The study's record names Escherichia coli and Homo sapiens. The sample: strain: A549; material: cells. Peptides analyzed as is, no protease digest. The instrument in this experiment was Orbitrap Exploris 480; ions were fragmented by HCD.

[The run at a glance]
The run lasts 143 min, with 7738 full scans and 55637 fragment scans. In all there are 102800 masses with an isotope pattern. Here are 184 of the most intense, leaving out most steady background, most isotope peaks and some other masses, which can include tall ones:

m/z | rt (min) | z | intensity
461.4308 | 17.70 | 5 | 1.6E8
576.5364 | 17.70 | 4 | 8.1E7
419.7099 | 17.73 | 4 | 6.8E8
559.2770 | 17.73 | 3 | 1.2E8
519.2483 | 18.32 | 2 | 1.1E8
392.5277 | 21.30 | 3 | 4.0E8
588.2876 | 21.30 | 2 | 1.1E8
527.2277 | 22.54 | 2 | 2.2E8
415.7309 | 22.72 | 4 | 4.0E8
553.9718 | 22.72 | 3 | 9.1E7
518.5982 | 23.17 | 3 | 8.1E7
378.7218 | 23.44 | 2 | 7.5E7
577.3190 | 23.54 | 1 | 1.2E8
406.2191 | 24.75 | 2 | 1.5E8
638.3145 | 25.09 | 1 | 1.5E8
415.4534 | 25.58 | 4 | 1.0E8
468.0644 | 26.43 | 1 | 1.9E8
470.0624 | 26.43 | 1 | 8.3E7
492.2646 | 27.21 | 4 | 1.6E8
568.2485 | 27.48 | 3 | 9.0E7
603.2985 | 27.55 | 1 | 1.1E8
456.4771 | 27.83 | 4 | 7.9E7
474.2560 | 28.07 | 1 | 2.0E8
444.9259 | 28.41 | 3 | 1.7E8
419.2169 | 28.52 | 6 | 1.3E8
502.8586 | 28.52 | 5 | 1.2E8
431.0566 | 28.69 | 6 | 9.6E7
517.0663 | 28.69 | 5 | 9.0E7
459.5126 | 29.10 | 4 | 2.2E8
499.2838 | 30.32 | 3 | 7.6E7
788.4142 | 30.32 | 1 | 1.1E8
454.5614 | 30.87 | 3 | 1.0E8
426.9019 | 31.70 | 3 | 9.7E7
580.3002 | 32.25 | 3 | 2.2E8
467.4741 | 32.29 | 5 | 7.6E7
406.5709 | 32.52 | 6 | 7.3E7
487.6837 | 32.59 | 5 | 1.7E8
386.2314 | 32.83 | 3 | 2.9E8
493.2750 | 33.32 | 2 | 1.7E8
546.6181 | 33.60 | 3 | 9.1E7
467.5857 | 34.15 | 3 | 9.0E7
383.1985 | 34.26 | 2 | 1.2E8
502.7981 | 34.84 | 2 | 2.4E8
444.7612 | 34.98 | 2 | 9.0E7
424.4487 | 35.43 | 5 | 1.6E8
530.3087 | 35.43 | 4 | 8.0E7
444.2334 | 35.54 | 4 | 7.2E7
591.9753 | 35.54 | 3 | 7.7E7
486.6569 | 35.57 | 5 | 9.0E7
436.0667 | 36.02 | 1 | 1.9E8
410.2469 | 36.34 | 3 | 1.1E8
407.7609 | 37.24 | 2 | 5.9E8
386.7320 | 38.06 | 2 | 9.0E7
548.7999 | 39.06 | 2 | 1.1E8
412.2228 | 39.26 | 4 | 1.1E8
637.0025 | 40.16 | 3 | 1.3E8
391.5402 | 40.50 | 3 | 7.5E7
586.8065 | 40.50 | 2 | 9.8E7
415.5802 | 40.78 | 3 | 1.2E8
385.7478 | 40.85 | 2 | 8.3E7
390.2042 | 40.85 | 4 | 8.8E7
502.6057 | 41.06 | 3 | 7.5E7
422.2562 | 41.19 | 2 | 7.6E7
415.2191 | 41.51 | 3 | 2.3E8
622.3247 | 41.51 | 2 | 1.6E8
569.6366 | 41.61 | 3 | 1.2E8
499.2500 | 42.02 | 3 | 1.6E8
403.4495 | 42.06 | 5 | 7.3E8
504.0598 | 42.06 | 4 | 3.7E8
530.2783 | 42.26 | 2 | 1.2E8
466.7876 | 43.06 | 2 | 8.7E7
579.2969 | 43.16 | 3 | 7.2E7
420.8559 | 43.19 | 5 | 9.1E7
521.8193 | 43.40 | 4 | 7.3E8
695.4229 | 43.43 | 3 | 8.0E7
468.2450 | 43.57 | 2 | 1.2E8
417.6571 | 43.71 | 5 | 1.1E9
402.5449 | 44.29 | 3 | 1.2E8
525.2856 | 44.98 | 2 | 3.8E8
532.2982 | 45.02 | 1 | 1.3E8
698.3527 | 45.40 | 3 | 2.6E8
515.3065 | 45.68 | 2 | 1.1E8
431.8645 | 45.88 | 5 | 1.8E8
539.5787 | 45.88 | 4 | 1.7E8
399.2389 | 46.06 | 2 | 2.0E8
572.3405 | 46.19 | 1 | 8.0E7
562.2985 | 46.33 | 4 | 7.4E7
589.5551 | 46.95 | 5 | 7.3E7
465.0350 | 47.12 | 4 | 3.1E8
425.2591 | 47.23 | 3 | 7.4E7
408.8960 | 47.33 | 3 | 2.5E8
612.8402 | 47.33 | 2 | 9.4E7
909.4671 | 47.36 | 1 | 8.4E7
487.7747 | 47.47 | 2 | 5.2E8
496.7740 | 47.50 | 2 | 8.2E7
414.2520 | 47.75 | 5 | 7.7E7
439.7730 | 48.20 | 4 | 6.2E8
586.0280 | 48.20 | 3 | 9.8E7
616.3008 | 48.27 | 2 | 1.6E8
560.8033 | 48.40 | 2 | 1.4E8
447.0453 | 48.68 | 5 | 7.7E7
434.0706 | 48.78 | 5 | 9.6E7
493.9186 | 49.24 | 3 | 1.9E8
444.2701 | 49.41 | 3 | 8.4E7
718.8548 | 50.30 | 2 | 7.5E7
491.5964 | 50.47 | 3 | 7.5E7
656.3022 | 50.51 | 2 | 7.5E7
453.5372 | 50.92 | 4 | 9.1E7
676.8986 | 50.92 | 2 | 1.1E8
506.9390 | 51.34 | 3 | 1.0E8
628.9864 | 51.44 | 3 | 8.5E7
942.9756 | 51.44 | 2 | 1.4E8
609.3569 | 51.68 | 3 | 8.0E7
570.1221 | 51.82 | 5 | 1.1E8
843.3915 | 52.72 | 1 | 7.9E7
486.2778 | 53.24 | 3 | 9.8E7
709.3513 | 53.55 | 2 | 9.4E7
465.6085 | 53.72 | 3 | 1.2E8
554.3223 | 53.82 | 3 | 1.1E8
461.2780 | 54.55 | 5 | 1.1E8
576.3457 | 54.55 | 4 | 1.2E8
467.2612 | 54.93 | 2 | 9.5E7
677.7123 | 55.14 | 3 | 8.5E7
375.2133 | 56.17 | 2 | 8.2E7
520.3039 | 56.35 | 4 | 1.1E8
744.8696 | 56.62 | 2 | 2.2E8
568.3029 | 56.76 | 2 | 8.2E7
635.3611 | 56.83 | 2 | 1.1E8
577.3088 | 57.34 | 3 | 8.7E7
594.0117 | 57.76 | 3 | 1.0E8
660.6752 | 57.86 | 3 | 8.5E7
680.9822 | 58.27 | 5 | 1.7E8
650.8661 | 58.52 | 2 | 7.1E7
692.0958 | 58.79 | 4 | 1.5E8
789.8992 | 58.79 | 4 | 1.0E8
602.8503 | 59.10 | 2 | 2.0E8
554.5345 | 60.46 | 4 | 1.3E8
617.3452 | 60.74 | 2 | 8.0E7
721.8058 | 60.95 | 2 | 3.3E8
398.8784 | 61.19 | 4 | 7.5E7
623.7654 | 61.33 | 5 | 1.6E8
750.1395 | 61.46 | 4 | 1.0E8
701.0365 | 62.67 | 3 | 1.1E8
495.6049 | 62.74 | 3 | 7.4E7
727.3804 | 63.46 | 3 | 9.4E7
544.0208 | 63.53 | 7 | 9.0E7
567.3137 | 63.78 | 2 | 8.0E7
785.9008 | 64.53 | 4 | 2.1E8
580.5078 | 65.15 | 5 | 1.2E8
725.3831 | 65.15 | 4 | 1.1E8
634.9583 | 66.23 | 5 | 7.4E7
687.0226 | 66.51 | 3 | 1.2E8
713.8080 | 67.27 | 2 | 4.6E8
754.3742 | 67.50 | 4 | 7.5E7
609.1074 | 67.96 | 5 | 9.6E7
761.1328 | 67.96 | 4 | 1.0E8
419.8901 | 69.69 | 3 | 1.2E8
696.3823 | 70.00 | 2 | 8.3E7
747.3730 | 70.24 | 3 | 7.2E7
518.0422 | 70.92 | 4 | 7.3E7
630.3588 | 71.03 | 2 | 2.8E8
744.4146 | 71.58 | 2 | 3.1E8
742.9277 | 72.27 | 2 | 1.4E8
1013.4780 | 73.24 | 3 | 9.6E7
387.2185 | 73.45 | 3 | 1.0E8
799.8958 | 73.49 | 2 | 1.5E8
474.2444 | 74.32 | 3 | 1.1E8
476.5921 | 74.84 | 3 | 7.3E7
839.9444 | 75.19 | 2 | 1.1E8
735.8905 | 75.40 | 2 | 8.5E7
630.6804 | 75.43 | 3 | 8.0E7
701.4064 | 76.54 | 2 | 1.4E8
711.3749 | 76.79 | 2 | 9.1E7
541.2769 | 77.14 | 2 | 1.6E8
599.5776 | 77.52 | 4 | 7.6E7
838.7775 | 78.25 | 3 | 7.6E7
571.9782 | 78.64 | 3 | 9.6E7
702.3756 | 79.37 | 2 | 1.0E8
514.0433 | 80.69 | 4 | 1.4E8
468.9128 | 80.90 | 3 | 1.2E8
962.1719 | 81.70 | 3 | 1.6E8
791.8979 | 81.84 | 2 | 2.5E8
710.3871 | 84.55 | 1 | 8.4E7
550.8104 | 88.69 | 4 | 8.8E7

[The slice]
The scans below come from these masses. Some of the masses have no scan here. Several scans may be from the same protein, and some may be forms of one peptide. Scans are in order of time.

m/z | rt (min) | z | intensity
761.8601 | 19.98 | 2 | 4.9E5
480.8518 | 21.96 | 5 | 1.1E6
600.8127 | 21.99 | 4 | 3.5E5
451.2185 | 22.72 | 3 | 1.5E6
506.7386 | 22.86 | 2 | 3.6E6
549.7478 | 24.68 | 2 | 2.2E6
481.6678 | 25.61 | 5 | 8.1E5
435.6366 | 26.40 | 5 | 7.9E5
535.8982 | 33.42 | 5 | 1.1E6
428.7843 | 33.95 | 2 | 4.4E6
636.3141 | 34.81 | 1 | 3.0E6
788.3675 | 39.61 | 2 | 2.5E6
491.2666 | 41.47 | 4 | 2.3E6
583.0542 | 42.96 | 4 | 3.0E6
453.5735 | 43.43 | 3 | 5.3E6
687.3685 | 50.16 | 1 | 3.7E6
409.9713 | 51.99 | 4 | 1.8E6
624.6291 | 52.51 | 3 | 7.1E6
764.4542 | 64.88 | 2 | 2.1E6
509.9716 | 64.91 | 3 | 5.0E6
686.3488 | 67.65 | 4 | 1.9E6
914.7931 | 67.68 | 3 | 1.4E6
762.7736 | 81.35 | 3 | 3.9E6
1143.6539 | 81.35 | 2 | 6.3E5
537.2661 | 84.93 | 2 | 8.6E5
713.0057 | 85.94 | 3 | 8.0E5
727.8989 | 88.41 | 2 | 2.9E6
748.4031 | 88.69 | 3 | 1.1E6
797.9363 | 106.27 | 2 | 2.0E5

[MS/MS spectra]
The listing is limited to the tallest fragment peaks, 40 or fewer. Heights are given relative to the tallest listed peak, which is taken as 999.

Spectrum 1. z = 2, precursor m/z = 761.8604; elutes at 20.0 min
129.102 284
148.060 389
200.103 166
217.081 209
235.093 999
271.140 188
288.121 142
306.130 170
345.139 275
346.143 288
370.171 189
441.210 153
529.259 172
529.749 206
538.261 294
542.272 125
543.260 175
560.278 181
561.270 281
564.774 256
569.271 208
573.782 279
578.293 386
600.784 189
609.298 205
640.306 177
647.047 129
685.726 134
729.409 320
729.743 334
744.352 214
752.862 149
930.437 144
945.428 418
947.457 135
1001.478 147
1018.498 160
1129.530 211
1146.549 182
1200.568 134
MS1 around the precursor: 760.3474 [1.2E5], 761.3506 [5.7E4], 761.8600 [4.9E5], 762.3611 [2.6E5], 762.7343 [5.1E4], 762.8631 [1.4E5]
Sequence: QGKYTPSGQAGAAASE
Estimated confidence: firm, 99%
What each peak is: 148.060 [y1] | 235.093 [y2] | 306.130 [y3] | 945.428 [y11] | 578.293 [b5] | 947.457 [b9] | 1018.498 [b10] | 538.261 [b11^2+] | 1146.549 [b12] | 573.782 [b12^2+] | 609.298 [b13^2+] | 217.081 [y2-18] | 288.121 [y3-18] | 560.278 [b5-18] | 561.270 [b5-17] | 930.437 [b9-17] | 1001.478 [b10-17] | 529.259 [b11-18^2+] | 529.749 [b11-17^2+] | 1129.530 [b12-17] | 564.774 [b12-18^2+] | 1200.568 [b13-17] | 600.784 [b13-17^2+] | 752.862 [parent-18^2+] | 200.103 [internal QA] | 271.140 [internal AGAA] | 370.171 [internal PSGQ] | 441.210 [internal PSGQA]

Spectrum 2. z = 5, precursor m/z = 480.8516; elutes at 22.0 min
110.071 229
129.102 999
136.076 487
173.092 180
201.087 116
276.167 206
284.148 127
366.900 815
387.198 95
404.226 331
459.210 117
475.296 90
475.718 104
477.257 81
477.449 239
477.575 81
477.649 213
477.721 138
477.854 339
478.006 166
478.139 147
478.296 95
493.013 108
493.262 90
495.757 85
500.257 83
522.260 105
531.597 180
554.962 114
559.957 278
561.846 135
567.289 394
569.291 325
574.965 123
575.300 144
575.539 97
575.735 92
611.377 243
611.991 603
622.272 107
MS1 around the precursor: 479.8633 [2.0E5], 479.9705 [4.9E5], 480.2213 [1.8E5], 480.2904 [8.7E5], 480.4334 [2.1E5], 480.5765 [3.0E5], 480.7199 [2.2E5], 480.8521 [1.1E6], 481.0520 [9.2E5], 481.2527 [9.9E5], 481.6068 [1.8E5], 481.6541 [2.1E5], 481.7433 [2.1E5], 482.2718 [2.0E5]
Sequence: RNMGYVQQRRESSLKYQTR
Estimated confidence: good, 90%
What each peak is: 276.167 [y2] | 404.226 [y3] | 567.289 [y4] | 284.148 [y4^2+] | 459.210 [b4] | 622.272 [b5] | 531.597 [b13^3+] | 569.291 [b14^3+] | 611.991 [b15^3+] | 387.198 [y3-17] | 477.257 [parent-18^5+] | 477.449 [parent-17^5+] | 136.076 [Imm-Y] | 477.649 [parent-17^5+ isotope] | 477.854 [parent-17^5+ 2nd isotope]

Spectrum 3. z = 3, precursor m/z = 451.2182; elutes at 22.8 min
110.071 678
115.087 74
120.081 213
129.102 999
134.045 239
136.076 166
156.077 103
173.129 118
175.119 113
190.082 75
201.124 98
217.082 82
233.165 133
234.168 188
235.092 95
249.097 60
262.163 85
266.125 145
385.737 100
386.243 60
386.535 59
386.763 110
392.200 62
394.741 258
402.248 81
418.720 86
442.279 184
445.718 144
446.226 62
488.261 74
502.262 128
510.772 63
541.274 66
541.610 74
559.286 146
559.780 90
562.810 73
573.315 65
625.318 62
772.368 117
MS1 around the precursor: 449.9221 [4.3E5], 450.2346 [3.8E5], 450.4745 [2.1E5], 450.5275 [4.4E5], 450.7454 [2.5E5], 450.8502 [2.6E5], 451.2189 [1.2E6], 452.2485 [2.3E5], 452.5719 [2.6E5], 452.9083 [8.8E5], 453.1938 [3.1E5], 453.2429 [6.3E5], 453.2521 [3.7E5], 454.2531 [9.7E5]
Sequence: HQLKMHDLNTD
Estimated confidence: firm, 99%
What each peak is: 134.045 [y1] | 235.092 [y2] | 266.125 [b2] | 445.718 [b7^2+] | 502.262 [b8^2+] | 559.286 [b9^2+] | 217.082 [y2-18] | 249.097 [b2-17] | 110.071 [Imm-H]

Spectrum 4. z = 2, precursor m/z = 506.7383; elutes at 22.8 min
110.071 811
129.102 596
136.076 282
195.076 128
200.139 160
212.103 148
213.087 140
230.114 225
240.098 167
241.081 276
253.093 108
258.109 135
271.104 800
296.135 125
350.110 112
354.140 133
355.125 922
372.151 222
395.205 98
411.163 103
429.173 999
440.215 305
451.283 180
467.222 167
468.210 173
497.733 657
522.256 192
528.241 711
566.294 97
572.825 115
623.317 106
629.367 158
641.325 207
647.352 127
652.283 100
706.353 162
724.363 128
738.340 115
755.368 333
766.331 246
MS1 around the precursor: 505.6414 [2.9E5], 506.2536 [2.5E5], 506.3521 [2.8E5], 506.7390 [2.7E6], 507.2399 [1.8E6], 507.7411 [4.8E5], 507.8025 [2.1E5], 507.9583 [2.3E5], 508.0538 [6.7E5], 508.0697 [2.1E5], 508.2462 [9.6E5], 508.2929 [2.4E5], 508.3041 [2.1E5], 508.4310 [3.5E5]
Sequence: QENLVGTHD
Estimated confidence: firm, 99%
What each peak is: 271.104 [y2] | 429.173 [y4] | 528.241 [y5] | 755.368 [y7] | 258.109 [b2] | 372.151 [b3] | 641.325 [b6] | 440.215 [b8^2+] | 253.093 [y2-18] | 411.163 [y4-18] | 738.340 [y7-17] | 240.098 [b2-18] | 241.081 [b2-17] | 354.140 [b3-18] | 355.125 [b3-17] | 467.222 [b4-18] | 468.210 [b4-17] | 566.294 [b5-18] | 623.317 [b6-18] | 724.363 [b7-18] | 230.114 [a2] | 497.733 [parent-18^2+] | 296.135 [internal GTH] | 395.205 [internal VGTH] | 110.071 [Imm-H]

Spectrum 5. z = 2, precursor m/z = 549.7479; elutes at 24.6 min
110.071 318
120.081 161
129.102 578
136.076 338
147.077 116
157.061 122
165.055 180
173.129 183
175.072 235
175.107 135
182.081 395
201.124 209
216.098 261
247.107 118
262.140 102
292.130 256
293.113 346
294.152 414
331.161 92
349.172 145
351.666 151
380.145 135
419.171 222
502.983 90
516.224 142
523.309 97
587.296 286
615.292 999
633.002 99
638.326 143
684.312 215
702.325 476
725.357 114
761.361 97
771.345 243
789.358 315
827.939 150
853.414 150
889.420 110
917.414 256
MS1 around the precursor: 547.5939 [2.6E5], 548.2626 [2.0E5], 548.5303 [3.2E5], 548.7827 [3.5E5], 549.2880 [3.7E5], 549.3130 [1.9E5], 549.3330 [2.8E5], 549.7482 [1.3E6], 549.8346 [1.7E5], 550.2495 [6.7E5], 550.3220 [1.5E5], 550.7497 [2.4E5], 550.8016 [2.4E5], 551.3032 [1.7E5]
Sequence: M[+15.9949]RDPVSSQY
Estimated confidence: firm, 99%
What each peak is: 182.081 [y1] | 419.171 [b3] | 516.224 [b4] | 615.292 [b5] | 702.325 [b6] | 351.666 [b6^2+] | 789.358 [b7] | 917.414 [b8] | 292.130 [y2-18] | 293.113 [y2-17] | 380.145 [y3-17] | 638.326 [b6-64] | 684.312 [b6-18] | 725.357 [b7-64] | 771.345 [b7-18] | 853.414 [b8-64] | 587.296 [a5] | 761.361 [a7] | 889.420 [a8] | 147.077 [internal SS-28] | 157.061 [internal SS-18] | 175.072 [internal SS] | 216.098 [internal SQ] | 136.076 [Imm-Y]

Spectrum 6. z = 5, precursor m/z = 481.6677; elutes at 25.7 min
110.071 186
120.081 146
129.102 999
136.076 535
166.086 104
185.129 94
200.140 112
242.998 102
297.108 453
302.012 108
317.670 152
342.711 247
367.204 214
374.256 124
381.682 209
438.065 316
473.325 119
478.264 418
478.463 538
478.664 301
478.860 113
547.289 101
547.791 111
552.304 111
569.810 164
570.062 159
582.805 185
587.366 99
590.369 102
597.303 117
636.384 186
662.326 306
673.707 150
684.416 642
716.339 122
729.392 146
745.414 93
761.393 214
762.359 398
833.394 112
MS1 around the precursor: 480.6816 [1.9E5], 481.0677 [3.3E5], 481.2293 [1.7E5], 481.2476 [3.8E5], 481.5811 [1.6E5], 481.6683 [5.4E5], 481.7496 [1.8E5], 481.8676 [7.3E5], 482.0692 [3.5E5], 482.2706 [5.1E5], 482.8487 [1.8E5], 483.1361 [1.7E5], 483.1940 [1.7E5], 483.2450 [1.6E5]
Sequence: KAWGGKKENLKAAQEEYVKRA
Estimated confidence: good, 90%
What each peak is: 374.256 [y3] | 473.325 [y4] | 636.384 [y5] | 547.289 [y9^2+] | 582.805 [y10^2+] | 673.707 [y18^3+] | 200.140 [b2] | 478.264 [parent-17^5+] | 136.076 [Imm-Y] | 478.463 [parent-17^5+ isotope] | 478.664 [parent-17^5+ 2nd isotope] | 478.860 [parent-17^5+ 3rd isotope] | 547.791 [y9^2+ isotope]

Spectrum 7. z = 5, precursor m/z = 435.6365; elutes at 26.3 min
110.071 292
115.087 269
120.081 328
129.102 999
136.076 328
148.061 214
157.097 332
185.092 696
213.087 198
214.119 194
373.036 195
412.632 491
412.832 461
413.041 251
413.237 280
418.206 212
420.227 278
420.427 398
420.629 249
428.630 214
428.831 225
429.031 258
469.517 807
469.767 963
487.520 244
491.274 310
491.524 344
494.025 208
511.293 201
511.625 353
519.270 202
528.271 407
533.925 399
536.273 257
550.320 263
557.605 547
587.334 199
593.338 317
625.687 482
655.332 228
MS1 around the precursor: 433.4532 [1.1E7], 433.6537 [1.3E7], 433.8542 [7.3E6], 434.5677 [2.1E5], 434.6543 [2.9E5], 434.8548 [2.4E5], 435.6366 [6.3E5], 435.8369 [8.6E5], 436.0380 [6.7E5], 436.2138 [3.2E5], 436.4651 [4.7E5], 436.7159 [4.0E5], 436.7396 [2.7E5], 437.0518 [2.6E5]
Sequence: DPSPEVQKKKYAFKCHRL
Estimated confidence: good, 90%
What each peak is: 528.271 [y4] | 519.270 [y8^2+] | 550.320 [y13^3+] | 593.338 [y14^3+] | 625.687 [y15^3+] | 412.632 [y17^5+] | 213.087 [b2] | 185.092 [a2] | 110.071 [Imm-H] | 120.081 [Imm-F] | 136.076 [Imm-Y] | 412.832 [y17^5+ isotope]

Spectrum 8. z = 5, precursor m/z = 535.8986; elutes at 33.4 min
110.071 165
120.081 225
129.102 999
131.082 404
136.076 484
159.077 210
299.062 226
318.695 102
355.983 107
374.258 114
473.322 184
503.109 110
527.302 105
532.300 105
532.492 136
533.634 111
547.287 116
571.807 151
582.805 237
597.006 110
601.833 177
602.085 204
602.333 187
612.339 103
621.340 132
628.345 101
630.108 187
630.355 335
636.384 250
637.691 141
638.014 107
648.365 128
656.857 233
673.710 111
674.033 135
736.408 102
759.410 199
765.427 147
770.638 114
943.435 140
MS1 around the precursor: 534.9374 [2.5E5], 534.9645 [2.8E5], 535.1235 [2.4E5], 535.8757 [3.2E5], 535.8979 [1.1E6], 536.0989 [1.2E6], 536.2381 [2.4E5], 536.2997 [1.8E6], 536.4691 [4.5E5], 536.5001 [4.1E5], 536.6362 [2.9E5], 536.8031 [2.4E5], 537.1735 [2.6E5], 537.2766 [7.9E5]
Relative to scan 6, this peptide measures about 271.15 Da heavier. The peaks in common include that scan's y4, y5, y9^2+, y10^2+ and y18^3+.
Sequence: SALKAWGGKKENLKAAQEEYVKRA
Estimated confidence: good, 90%
What each peak is: 473.322 [y4] | 636.384 [y5] | 318.695 [y5^2+] | 765.427 [y6] | 547.287 [y9^2+] | 582.805 [y10^2+] | 673.710 [y18^3+] | 759.410 [y20^3+] | 159.077 [b2] | 637.691 [b18^3+] | 131.082 [a2] | 532.300 [parent-18^5+] | 532.492 [parent-17^5+] | 136.076 [Imm-Y]

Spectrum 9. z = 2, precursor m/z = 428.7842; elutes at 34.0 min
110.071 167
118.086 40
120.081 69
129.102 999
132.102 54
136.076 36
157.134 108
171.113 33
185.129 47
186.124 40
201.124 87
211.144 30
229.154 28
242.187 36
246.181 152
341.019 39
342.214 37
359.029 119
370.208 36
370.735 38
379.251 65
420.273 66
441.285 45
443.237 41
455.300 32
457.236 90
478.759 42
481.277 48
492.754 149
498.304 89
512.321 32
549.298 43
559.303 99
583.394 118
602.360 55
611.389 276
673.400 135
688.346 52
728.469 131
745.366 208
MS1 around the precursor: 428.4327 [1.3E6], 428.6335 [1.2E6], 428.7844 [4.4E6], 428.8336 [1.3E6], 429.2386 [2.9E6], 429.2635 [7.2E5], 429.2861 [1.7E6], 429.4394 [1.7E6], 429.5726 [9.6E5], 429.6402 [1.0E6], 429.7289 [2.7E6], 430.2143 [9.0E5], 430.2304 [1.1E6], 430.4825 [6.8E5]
Sequence: KGGVVGIKV
Estimated confidence: firm, 99%
What each peak is: 118.086 [y1] | 246.181 [y2] | 728.469 [y8] | 186.124 [b2] | 342.214 [b4] | 441.285 [b5] | 498.304 [b6] | 611.389 [b7] | 229.154 [y2-17] | 481.277 [b6-17] | 583.394 [a7] | 420.273 [parent-17^2+]

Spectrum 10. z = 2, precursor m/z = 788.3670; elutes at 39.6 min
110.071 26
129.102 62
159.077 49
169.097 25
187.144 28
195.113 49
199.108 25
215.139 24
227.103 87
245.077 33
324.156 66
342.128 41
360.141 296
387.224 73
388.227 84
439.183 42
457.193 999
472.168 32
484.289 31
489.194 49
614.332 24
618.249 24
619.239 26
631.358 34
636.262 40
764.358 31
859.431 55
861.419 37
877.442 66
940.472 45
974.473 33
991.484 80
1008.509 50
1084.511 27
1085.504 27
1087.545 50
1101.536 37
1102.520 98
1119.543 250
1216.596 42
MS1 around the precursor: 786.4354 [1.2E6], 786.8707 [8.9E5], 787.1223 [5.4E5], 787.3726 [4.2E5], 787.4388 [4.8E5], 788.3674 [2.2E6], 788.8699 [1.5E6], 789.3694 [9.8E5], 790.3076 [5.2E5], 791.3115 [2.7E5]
Sequence: TGSNEFKLNQPPED
Estimated confidence: firm, 99%
What each peak is: 360.141 [y3] | 457.193 [y4] | 940.472 [y8] | 1087.545 [y9] | 159.077 [b2] | 489.194 [b5] | 636.262 [b6] | 764.358 [b7] | 877.442 [b8] | 991.484 [b9] | 1119.543 [b10] | 1216.596 [b11] | 245.077 [y2-18] | 342.128 [y3-18] | 439.183 [y4-18] | 472.168 [b5-17] | 618.249 [b6-18] | 619.239 [b6-17] | 859.431 [b8-18] | 1101.536 [b10-18] | 1102.520 [b10-17] | 195.113 [internal PP] | 199.108 [internal PE-28] | 227.103 [internal PE] | 324.156 [internal PPE] | 484.289 [internal KLNQ]

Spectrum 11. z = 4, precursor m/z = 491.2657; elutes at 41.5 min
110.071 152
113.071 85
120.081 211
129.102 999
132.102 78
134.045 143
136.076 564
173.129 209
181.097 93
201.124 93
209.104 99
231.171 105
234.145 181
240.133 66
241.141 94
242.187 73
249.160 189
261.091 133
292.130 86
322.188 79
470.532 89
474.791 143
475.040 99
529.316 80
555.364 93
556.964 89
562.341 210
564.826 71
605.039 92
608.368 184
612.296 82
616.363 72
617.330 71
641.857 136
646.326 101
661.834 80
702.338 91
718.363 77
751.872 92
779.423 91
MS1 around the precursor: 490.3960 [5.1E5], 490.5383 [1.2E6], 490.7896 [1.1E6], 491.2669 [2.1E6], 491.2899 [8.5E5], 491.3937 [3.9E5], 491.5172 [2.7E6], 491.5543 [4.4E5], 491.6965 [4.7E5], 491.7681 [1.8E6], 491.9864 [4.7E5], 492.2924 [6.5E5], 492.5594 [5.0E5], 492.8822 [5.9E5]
Sequence: LYQKADDGRPFPQVIKS
Estimated confidence: good, 90%
What each peak is: 234.145 [y2] | 564.826 [y10^2+] | 779.423 [y14^2+] | 646.326 [b11^2+] | 702.338 [b6-17] | 249.160 [a2] | 120.081 [Imm-F] | 136.076 [Imm-Y]

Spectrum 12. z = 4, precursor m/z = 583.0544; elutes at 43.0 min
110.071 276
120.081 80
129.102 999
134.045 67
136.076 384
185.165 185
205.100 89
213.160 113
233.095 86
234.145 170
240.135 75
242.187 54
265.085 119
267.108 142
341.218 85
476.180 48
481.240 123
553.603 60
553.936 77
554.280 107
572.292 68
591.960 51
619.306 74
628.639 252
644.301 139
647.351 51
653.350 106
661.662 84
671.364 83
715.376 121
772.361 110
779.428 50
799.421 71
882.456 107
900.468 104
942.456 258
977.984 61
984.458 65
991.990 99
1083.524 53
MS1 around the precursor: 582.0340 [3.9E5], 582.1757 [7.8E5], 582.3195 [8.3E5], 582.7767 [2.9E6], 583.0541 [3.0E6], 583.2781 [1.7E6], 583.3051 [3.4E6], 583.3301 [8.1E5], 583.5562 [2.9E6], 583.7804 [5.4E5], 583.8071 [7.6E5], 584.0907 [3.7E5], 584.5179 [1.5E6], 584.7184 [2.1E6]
Sequence: HETLYQKADDGRPFPQVIKS
Estimated confidence: good, 90%
What each peak is: 234.145 [y2] | 715.376 [y13^2+] | 779.428 [y14^2+] | 267.108 [b2] | 481.240 [b4] | 644.301 [b5] | 772.361 [b6] | 900.468 [b7] | 553.603 [b14^3+] | 942.456 [b16^2+] | 628.639 [b16^3+] | 991.990 [b17^2+] | 661.662 [b17^3+] | 882.456 [b7-18] | 185.165 [internal VI-28] | 213.160 [internal VI] | 242.187 [internal IK] | 341.218 [internal QVI] | 110.071 [Imm-H] | 120.081 [Imm-F] | 136.076 [Imm-Y] | 553.936 [b14^3+ isotope]

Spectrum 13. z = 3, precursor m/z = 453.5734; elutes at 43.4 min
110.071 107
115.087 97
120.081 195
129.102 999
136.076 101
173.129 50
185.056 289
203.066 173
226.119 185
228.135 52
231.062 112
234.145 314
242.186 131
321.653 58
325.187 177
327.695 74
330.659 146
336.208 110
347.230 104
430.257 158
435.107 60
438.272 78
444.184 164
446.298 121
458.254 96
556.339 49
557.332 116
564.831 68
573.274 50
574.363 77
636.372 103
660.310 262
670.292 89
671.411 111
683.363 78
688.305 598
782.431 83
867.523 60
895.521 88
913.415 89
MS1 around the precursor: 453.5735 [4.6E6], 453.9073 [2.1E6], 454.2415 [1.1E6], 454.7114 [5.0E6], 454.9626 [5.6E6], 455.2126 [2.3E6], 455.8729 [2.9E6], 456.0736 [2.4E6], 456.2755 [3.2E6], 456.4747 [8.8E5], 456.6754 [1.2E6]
Sequence: DDGRPFPQVIKS
Estimated confidence: firm, 99%
What each peak is: 234.145 [y2] | 347.230 [y3] | 446.298 [y4] | 574.363 [y5] | 671.411 [y6] | 336.208 [y6^2+] | 564.831 [y10^2+] | 231.062 [b2] | 444.184 [b4] | 688.305 [b6] | 913.415 [b8] | 557.332 [y5-17] | 327.695 [y6-17^2+] | 670.292 [b6-18] | 203.066 [a2] | 660.310 [a6] | 226.119 [internal PQ] | 228.135 [internal QV] | 242.186 [internal IK] | 325.187 [internal PQV] | 438.272 [internal PQVI] | 458.254 [internal GRPF] | 120.081 [Imm-F]

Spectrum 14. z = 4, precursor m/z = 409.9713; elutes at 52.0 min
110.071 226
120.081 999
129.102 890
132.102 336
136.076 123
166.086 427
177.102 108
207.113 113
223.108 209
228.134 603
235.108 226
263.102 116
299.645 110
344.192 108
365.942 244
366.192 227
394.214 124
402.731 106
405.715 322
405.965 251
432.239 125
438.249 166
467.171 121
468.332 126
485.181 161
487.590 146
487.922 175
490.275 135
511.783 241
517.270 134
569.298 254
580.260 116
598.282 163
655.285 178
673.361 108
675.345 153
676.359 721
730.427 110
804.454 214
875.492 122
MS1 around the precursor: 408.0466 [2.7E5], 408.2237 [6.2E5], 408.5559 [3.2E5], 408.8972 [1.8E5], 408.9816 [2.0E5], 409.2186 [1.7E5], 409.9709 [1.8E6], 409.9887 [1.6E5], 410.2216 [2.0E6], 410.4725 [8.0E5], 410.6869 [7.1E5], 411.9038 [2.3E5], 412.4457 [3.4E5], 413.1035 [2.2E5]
Sequence: KKDGADFAKWRCVL
Estimated confidence: firm, 99%
What each peak is: 132.102 [y1] | 676.359 [y5] | 804.454 [y6] | 402.731 [y6^2+] | 875.492 [y7] | 438.249 [y7^2+] | 511.783 [y8^2+] | 569.298 [y9^2+] | 129.102 [b2^2+] | 394.214 [y6-17^2+] | 598.282 [b6-17] | 299.645 [b6-17^2+] | 405.715 [parent-17^4+] | 235.108 [internal DF-28] | 263.102 [internal DF] | 120.081 [Imm-F] | 405.965 [parent-17^4+ isotope]

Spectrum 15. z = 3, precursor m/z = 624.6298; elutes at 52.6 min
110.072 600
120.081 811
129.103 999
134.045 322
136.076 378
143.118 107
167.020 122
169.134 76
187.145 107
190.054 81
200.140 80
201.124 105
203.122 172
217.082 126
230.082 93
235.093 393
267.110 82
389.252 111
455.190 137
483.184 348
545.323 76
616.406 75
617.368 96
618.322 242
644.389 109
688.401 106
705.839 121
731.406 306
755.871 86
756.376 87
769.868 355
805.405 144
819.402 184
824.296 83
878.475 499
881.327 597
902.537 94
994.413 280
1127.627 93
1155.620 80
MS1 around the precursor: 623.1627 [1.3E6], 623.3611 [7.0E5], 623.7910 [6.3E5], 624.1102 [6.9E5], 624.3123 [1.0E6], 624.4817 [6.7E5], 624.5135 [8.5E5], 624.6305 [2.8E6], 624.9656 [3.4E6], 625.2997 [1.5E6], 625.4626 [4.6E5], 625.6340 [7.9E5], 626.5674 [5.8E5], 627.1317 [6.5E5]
Sequence: DTEHPEDGIFIRQVTD
Estimated confidence: firm, 99%
What each peak is: 134.045 [y1] | 235.093 [y2] | 618.322 [y5] | 731.406 [y6] | 878.475 [y7] | 217.082 [b2] | 483.184 [b4] | 881.327 [b8] | 994.413 [b9] | 705.839 [b12^2+] | 769.868 [b13^2+] | 819.402 [b14^2+] | 455.190 [a4] | 201.124 [internal VT] | 267.110 [internal EH] | 545.323 [internal FIRQ] | 110.072 [Imm-H] | 120.081 [Imm-F]

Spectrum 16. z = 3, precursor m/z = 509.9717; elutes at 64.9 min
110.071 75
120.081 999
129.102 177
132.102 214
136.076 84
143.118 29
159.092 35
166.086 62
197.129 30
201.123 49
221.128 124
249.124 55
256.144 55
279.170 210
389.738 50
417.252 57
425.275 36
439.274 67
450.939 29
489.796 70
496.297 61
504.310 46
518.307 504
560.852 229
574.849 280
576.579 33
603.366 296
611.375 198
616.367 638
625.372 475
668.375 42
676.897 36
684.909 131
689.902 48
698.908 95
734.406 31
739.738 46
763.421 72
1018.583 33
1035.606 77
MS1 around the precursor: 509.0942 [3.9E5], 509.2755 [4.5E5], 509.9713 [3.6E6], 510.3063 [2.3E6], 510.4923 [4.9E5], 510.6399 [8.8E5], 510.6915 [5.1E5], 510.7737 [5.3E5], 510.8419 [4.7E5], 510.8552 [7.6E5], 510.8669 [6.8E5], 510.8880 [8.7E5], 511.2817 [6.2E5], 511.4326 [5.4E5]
Sequence: RRTVPPAVTGITFL
Estimated confidence: firm, 99%
What each peak is: 132.102 [y1] | 279.170 [y2] | 389.738 [b7^2+] | 439.274 [b8^2+] | 489.796 [b9^2+] | 1035.606 [b10] | 518.307 [b10^2+] | 574.849 [b11^2+] | 625.372 [b12^2+] | 698.908 [b13^2+] | 496.297 [b4-17] | 1018.583 [b10-17] | 616.367 [b12-18^2+] | 689.902 [b13-18^2+] | 197.129 [internal VP] | 201.123 [internal TV] | 221.128 [internal TF-28] | 249.124 [internal TF] | 120.081 [Imm-F]

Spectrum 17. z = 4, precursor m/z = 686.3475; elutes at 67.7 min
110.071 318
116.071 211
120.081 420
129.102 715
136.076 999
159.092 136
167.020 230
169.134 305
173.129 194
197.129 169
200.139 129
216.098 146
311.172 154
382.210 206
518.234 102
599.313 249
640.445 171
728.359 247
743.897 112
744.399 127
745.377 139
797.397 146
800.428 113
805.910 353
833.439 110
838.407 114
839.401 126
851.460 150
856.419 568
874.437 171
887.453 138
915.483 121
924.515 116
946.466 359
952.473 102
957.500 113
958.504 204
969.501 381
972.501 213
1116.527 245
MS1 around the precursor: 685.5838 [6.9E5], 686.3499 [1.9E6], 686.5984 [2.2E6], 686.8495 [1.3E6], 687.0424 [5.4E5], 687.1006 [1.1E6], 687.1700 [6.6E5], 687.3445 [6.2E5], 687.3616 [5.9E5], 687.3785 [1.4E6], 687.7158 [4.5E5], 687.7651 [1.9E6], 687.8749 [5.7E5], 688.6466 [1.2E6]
Sequence: KENNIEQIYPVNAISFHNIHNTF
Estimated confidence: good, 90%
What each peak is: 518.234 [y4] | 745.377 [y6] | 1116.527 [y9] | 805.910 [y14^2+] | 887.453 [y15^2+] | 599.313 [b5] | 728.359 [b6] | 856.419 [b7] | 969.501 [b8] | 797.397 [y14-17^2+] | 838.407 [b7-18] | 839.401 [b7-17] | 952.473 [b8-17] | 169.134 [internal PV-28] | 197.129 [internal PV] | 216.098 [internal NT] | 311.172 [internal PVN] | 382.210 [internal PVNA] | 110.071 [Imm-H] | 120.081 [Imm-F] | 136.076 [Imm-Y]

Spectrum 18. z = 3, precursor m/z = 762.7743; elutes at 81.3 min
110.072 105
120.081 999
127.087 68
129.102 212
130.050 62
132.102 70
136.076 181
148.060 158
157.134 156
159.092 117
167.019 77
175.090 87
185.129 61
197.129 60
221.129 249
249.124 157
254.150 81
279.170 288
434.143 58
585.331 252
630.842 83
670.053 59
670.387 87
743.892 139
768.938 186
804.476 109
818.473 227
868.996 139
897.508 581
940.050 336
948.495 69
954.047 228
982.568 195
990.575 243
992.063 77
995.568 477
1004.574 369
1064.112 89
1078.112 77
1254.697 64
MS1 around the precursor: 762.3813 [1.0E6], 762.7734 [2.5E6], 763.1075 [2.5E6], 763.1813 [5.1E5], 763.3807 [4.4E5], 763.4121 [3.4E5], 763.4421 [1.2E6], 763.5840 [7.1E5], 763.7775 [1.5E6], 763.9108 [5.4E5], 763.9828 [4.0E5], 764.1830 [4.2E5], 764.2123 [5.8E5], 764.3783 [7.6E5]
Against scan 16, the neutral mass is about 758.41 Da heavier. Shared peaks include scan 16's y1 and y2. Shifted by that mass, divided by the ion's charge: that scan's b7^2+ to 768.938 (b15^2+ here), b8^2+ to 818.473 (b16^2+ here), b9^2+ to 868.996 (b17^2+ here), b10^2+ to 897.508 (b18^2+ here), b11^2+ to 954.047 (b19^2+ here).
Sequence: AMATVTALRRTVPPAVTGITFL
Estimated confidence: good, 90%
What each peak is: 132.102 [y1] | 279.170 [y2] | 768.938 [b15^2+] | 818.473 [b16^2+] | 868.996 [b17^2+] | 897.508 [b18^2+] | 954.047 [b19^2+] | 1004.574 [b20^2+] | 1078.112 [b21^2+] | 1254.697 [b12-17] | 995.568 [b20-18^2+] | 175.090 [a2] | 157.134 [internal AL-28] | 185.129 [internal AL] | 197.129 [internal VP] | 221.129 [internal TF-28] | 249.124 [internal TF] | 120.081 [Imm-F]

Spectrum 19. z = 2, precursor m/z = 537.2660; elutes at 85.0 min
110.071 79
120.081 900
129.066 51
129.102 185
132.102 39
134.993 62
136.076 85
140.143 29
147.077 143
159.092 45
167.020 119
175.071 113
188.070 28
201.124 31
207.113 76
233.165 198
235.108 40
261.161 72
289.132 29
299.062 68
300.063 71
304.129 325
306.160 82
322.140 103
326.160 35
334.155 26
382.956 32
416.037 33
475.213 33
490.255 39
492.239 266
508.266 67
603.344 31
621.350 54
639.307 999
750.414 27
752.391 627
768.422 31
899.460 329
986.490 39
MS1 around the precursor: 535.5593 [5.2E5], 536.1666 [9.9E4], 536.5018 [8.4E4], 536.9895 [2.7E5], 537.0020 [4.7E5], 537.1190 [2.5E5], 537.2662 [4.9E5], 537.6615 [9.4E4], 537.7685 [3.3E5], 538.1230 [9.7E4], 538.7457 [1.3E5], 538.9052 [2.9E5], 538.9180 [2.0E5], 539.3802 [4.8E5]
Sequence: SSFLFWRM
Estimated confidence: firm, 99%
What each peak is: 306.160 [y2] | 492.239 [y3] | 639.307 [y4] | 752.391 [y5] | 899.460 [y6] | 986.490 [y7] | 175.071 [b2] | 322.140 [b3] | 289.132 [y2-17] | 475.213 [y3-17] | 304.129 [b3-18] | 147.077 [a2] | 207.113 [internal SF-28] | 233.165 [internal FL-28] | 235.108 [internal SF] | 261.161 [internal FL] | 334.155 [internal FW] | 490.255 [internal FWR] | 603.344 [internal LFWR] | 120.081 [Imm-F] | 159.092 [Imm-W]

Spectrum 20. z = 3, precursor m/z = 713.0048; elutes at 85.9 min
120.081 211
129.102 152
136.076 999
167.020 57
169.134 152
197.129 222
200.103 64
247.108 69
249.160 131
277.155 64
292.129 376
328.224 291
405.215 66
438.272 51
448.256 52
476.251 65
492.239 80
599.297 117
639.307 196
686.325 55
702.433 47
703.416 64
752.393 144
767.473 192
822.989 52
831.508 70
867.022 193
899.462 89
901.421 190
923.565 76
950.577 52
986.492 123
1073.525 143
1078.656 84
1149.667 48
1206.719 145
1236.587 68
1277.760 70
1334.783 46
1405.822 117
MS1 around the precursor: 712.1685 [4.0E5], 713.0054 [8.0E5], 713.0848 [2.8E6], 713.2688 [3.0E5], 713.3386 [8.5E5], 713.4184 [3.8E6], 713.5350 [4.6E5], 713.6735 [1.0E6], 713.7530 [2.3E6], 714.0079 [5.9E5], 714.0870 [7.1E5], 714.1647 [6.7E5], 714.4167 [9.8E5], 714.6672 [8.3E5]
Relative to scan 19, the neutral mass is about 1063.48 Da heavier. Shared peaks include that scan's y3, y4, y5, y6 and y7.
Sequence: MRDPVSSQYSSFLFWRM
Estimated confidence: firm, 99%
What each peak is: 492.239 [y3] | 639.307 [y4] | 752.393 [y5] | 899.462 [y6] | 986.492 [y7] | 1073.525 [y8] | 1236.587 [y9] | 599.297 [b5] | 686.325 [b6] | 901.421 [b8] | 169.134 [internal PV-28] | 197.129 [internal PV] | 120.081 [Imm-F] | 136.076 [Imm-Y]
Likely also present: GAYLAQPLLREVLEKQPVL, charge 3, m/z 713.08; its peaks: 292.129 [b3] | 328.224 [y3] | 405.215 [b4] | 476.251 [b5]

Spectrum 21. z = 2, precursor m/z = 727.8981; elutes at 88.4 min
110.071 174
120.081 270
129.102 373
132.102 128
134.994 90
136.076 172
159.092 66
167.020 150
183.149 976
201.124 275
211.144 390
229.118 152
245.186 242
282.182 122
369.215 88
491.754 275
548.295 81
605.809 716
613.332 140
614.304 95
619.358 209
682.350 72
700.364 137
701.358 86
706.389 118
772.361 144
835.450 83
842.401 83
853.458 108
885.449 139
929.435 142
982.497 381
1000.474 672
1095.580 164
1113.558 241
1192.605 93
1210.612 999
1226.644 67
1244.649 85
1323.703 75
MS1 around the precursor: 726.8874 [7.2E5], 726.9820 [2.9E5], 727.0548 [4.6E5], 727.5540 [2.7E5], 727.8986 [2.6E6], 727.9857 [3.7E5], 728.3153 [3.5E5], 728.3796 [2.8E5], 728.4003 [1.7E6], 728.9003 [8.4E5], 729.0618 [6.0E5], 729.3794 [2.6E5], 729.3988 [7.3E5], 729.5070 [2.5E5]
Sequence: PIASIHSFELDLL
Estimated confidence: firm, 99%
What each peak is: 132.102 [y1] | 245.186 [y2] | 1244.649 [y11] | 211.144 [b2] | 282.182 [b3] | 369.215 [b4] | 619.358 [b6] | 706.389 [b7] | 853.458 [b8] | 982.497 [b9] | 491.754 [b9^2+] | 1095.580 [b10] | 548.295 [b10^2+] | 1210.612 [b11] | 605.809 [b11^2+] | 1323.703 [b12] | 1226.644 [y11-18] | 835.450 [b8-18] | 1192.605 [b11-18] | 183.149 [a2] | 201.124 [internal SI] | 229.118 [internal LD] | 110.071 [Imm-H] | 120.081 [Imm-F]

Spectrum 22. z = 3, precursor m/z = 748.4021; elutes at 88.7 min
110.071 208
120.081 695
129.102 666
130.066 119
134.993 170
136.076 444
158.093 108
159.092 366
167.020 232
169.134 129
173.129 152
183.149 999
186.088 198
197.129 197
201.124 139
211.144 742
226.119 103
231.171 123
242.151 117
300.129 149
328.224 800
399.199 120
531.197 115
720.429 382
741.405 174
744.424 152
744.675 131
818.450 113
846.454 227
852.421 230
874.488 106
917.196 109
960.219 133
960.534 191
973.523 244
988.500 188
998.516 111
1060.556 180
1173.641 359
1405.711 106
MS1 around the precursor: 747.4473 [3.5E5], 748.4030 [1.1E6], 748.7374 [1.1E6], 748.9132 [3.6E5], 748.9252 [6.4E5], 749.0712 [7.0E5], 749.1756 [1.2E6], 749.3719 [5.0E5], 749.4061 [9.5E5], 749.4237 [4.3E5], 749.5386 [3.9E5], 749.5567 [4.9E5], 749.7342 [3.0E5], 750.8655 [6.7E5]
Sequence: NANVLARYASICQQNGIVPIV
Estimated confidence: good, 90%
What each peak is: 231.171 [y2] | 328.224 [y3] | 186.088 [b2] | 300.129 [b3] | 399.199 [b4] | 973.523 [b9] | 1060.556 [b10] | 1173.641 [b11] | 852.421 [b16^2+] | 998.516 [b19-17^2+] | 158.093 [a2] | 136.076 [Imm-Y]

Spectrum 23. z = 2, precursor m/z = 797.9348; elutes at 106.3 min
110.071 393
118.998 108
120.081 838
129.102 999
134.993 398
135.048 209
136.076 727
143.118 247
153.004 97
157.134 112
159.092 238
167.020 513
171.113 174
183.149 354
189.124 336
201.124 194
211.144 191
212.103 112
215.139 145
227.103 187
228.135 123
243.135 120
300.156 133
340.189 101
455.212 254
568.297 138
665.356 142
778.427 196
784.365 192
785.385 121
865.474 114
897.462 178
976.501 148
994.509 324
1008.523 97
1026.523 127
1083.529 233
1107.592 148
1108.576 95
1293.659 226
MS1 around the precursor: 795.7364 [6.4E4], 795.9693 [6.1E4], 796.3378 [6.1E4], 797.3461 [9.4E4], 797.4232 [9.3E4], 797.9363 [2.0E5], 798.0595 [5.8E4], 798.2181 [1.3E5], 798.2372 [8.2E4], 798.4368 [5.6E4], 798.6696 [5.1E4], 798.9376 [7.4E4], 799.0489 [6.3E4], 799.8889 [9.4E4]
Sequence: PIPELDLSELEGLGL
Estimated confidence: firm, 99%
What each peak is: 189.124 [y2] | 211.144 [b2] | 665.356 [b6] | 778.427 [b7] | 865.474 [b8] | 994.509 [b9] | 1107.592 [b10] | 1293.659 [b12] | 171.113 [y2-18] | 976.501 [b9-18] | 183.149 [a2] | 228.135 [internal GLG] | 300.156 [internal LEG] | 340.189 [internal IPE] | 455.212 [internal PELD] | 568.297 [internal PELDL]

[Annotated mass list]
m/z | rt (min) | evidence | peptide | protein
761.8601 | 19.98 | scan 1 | QGKYTPSGQAGAAASE | ALDOA
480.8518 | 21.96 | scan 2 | RNMGYVQQRRESSLKYQTR | BUB3
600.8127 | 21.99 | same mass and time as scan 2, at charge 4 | RNMGYVQQRRESSLKYQTR | BUB3
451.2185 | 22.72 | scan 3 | HQLKMHDLNTD | BUB3
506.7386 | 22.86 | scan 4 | QENLVGTHD | BUB3
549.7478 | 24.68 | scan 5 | M[+15.9949]RDPVSSQY | MLLT11
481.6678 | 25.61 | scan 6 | KAWGGKKENLKAAQEEYVKRA | ALDOA
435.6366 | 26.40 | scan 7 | DPSPEVQKKKYAFKCHRL | BUB3
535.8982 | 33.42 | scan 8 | SALKAWGGKKENLKAAQEEYVKRA | ALDOA
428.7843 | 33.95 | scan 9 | KGGVVGIKV | ALDOA
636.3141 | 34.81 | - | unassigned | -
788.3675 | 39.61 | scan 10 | TGSNEFKLNQPPED | BUB3
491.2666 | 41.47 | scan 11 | LYQKADDGRPFPQVIKS | ALDOA
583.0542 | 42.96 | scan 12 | HETLYQKADDGRPFPQVIKS | ALDOA
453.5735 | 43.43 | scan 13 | DDGRPFPQVIKS | ALDOA
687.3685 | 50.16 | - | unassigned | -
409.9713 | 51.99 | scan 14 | KKDGADFAKWRCVL | ALDOA (or a close relative)
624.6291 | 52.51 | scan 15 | DTEHPEDGIFIRQVTD | BUB3
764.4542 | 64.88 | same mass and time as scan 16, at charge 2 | RRTVPPAVTGITFL | ALDOA
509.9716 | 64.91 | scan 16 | RRTVPPAVTGITFL | ALDOA
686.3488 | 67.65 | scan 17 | KENNIEQIYPVNAISFHNIHNTF | BUB3
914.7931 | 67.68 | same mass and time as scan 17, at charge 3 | KENNIEQIYPVNAISFHNIHNTF | BUB3
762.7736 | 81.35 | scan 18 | AMATVTALRRTVPPAVTGITFL | ALDOA
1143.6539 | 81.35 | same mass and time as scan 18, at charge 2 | AMATVTALRRTVPPAVTGITFL | ALDOA
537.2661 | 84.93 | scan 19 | SSFLFWRM | MLLT11
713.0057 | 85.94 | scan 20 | MRDPVSSQYSSFLFWRM | MLLT11
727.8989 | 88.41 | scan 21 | PIASIHSFELDLL | MLLT11
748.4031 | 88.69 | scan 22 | NANVLARYASICQQNGIVPIV | ALDOA (or a close relative)
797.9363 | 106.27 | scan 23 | PIPELDLSELEGLGL | MLLT11

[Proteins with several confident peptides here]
- Scans 1, 6, 8, 9, 11, 12, 13, 14, 16, 18 and 22: 11 peptides of Fructose-bisphosphate aldolase A (ALDOA, P04075). These scans cover residues 81-109, 139-152, 167-187, 250-271, 309-332 and 340-355 of its 364 residues. 2 of the peptides could also come from a close relative.
- Scans 2, 3, 4, 7, 10, 15 and 17: 7 peptides of Mitotic checkpoint protein BUB3 (BUB3, O43684). These scans cover residues 2-15, 77-96, 165-183, 209-249 and 303-318 of its 328 residues.
- Scans 5, 19, 20, 21 and 23: 5 peptides of Protein AF1q (MLLT11, Q13015). These scans cover residues 1-32 and 78-90 of its 90 residues.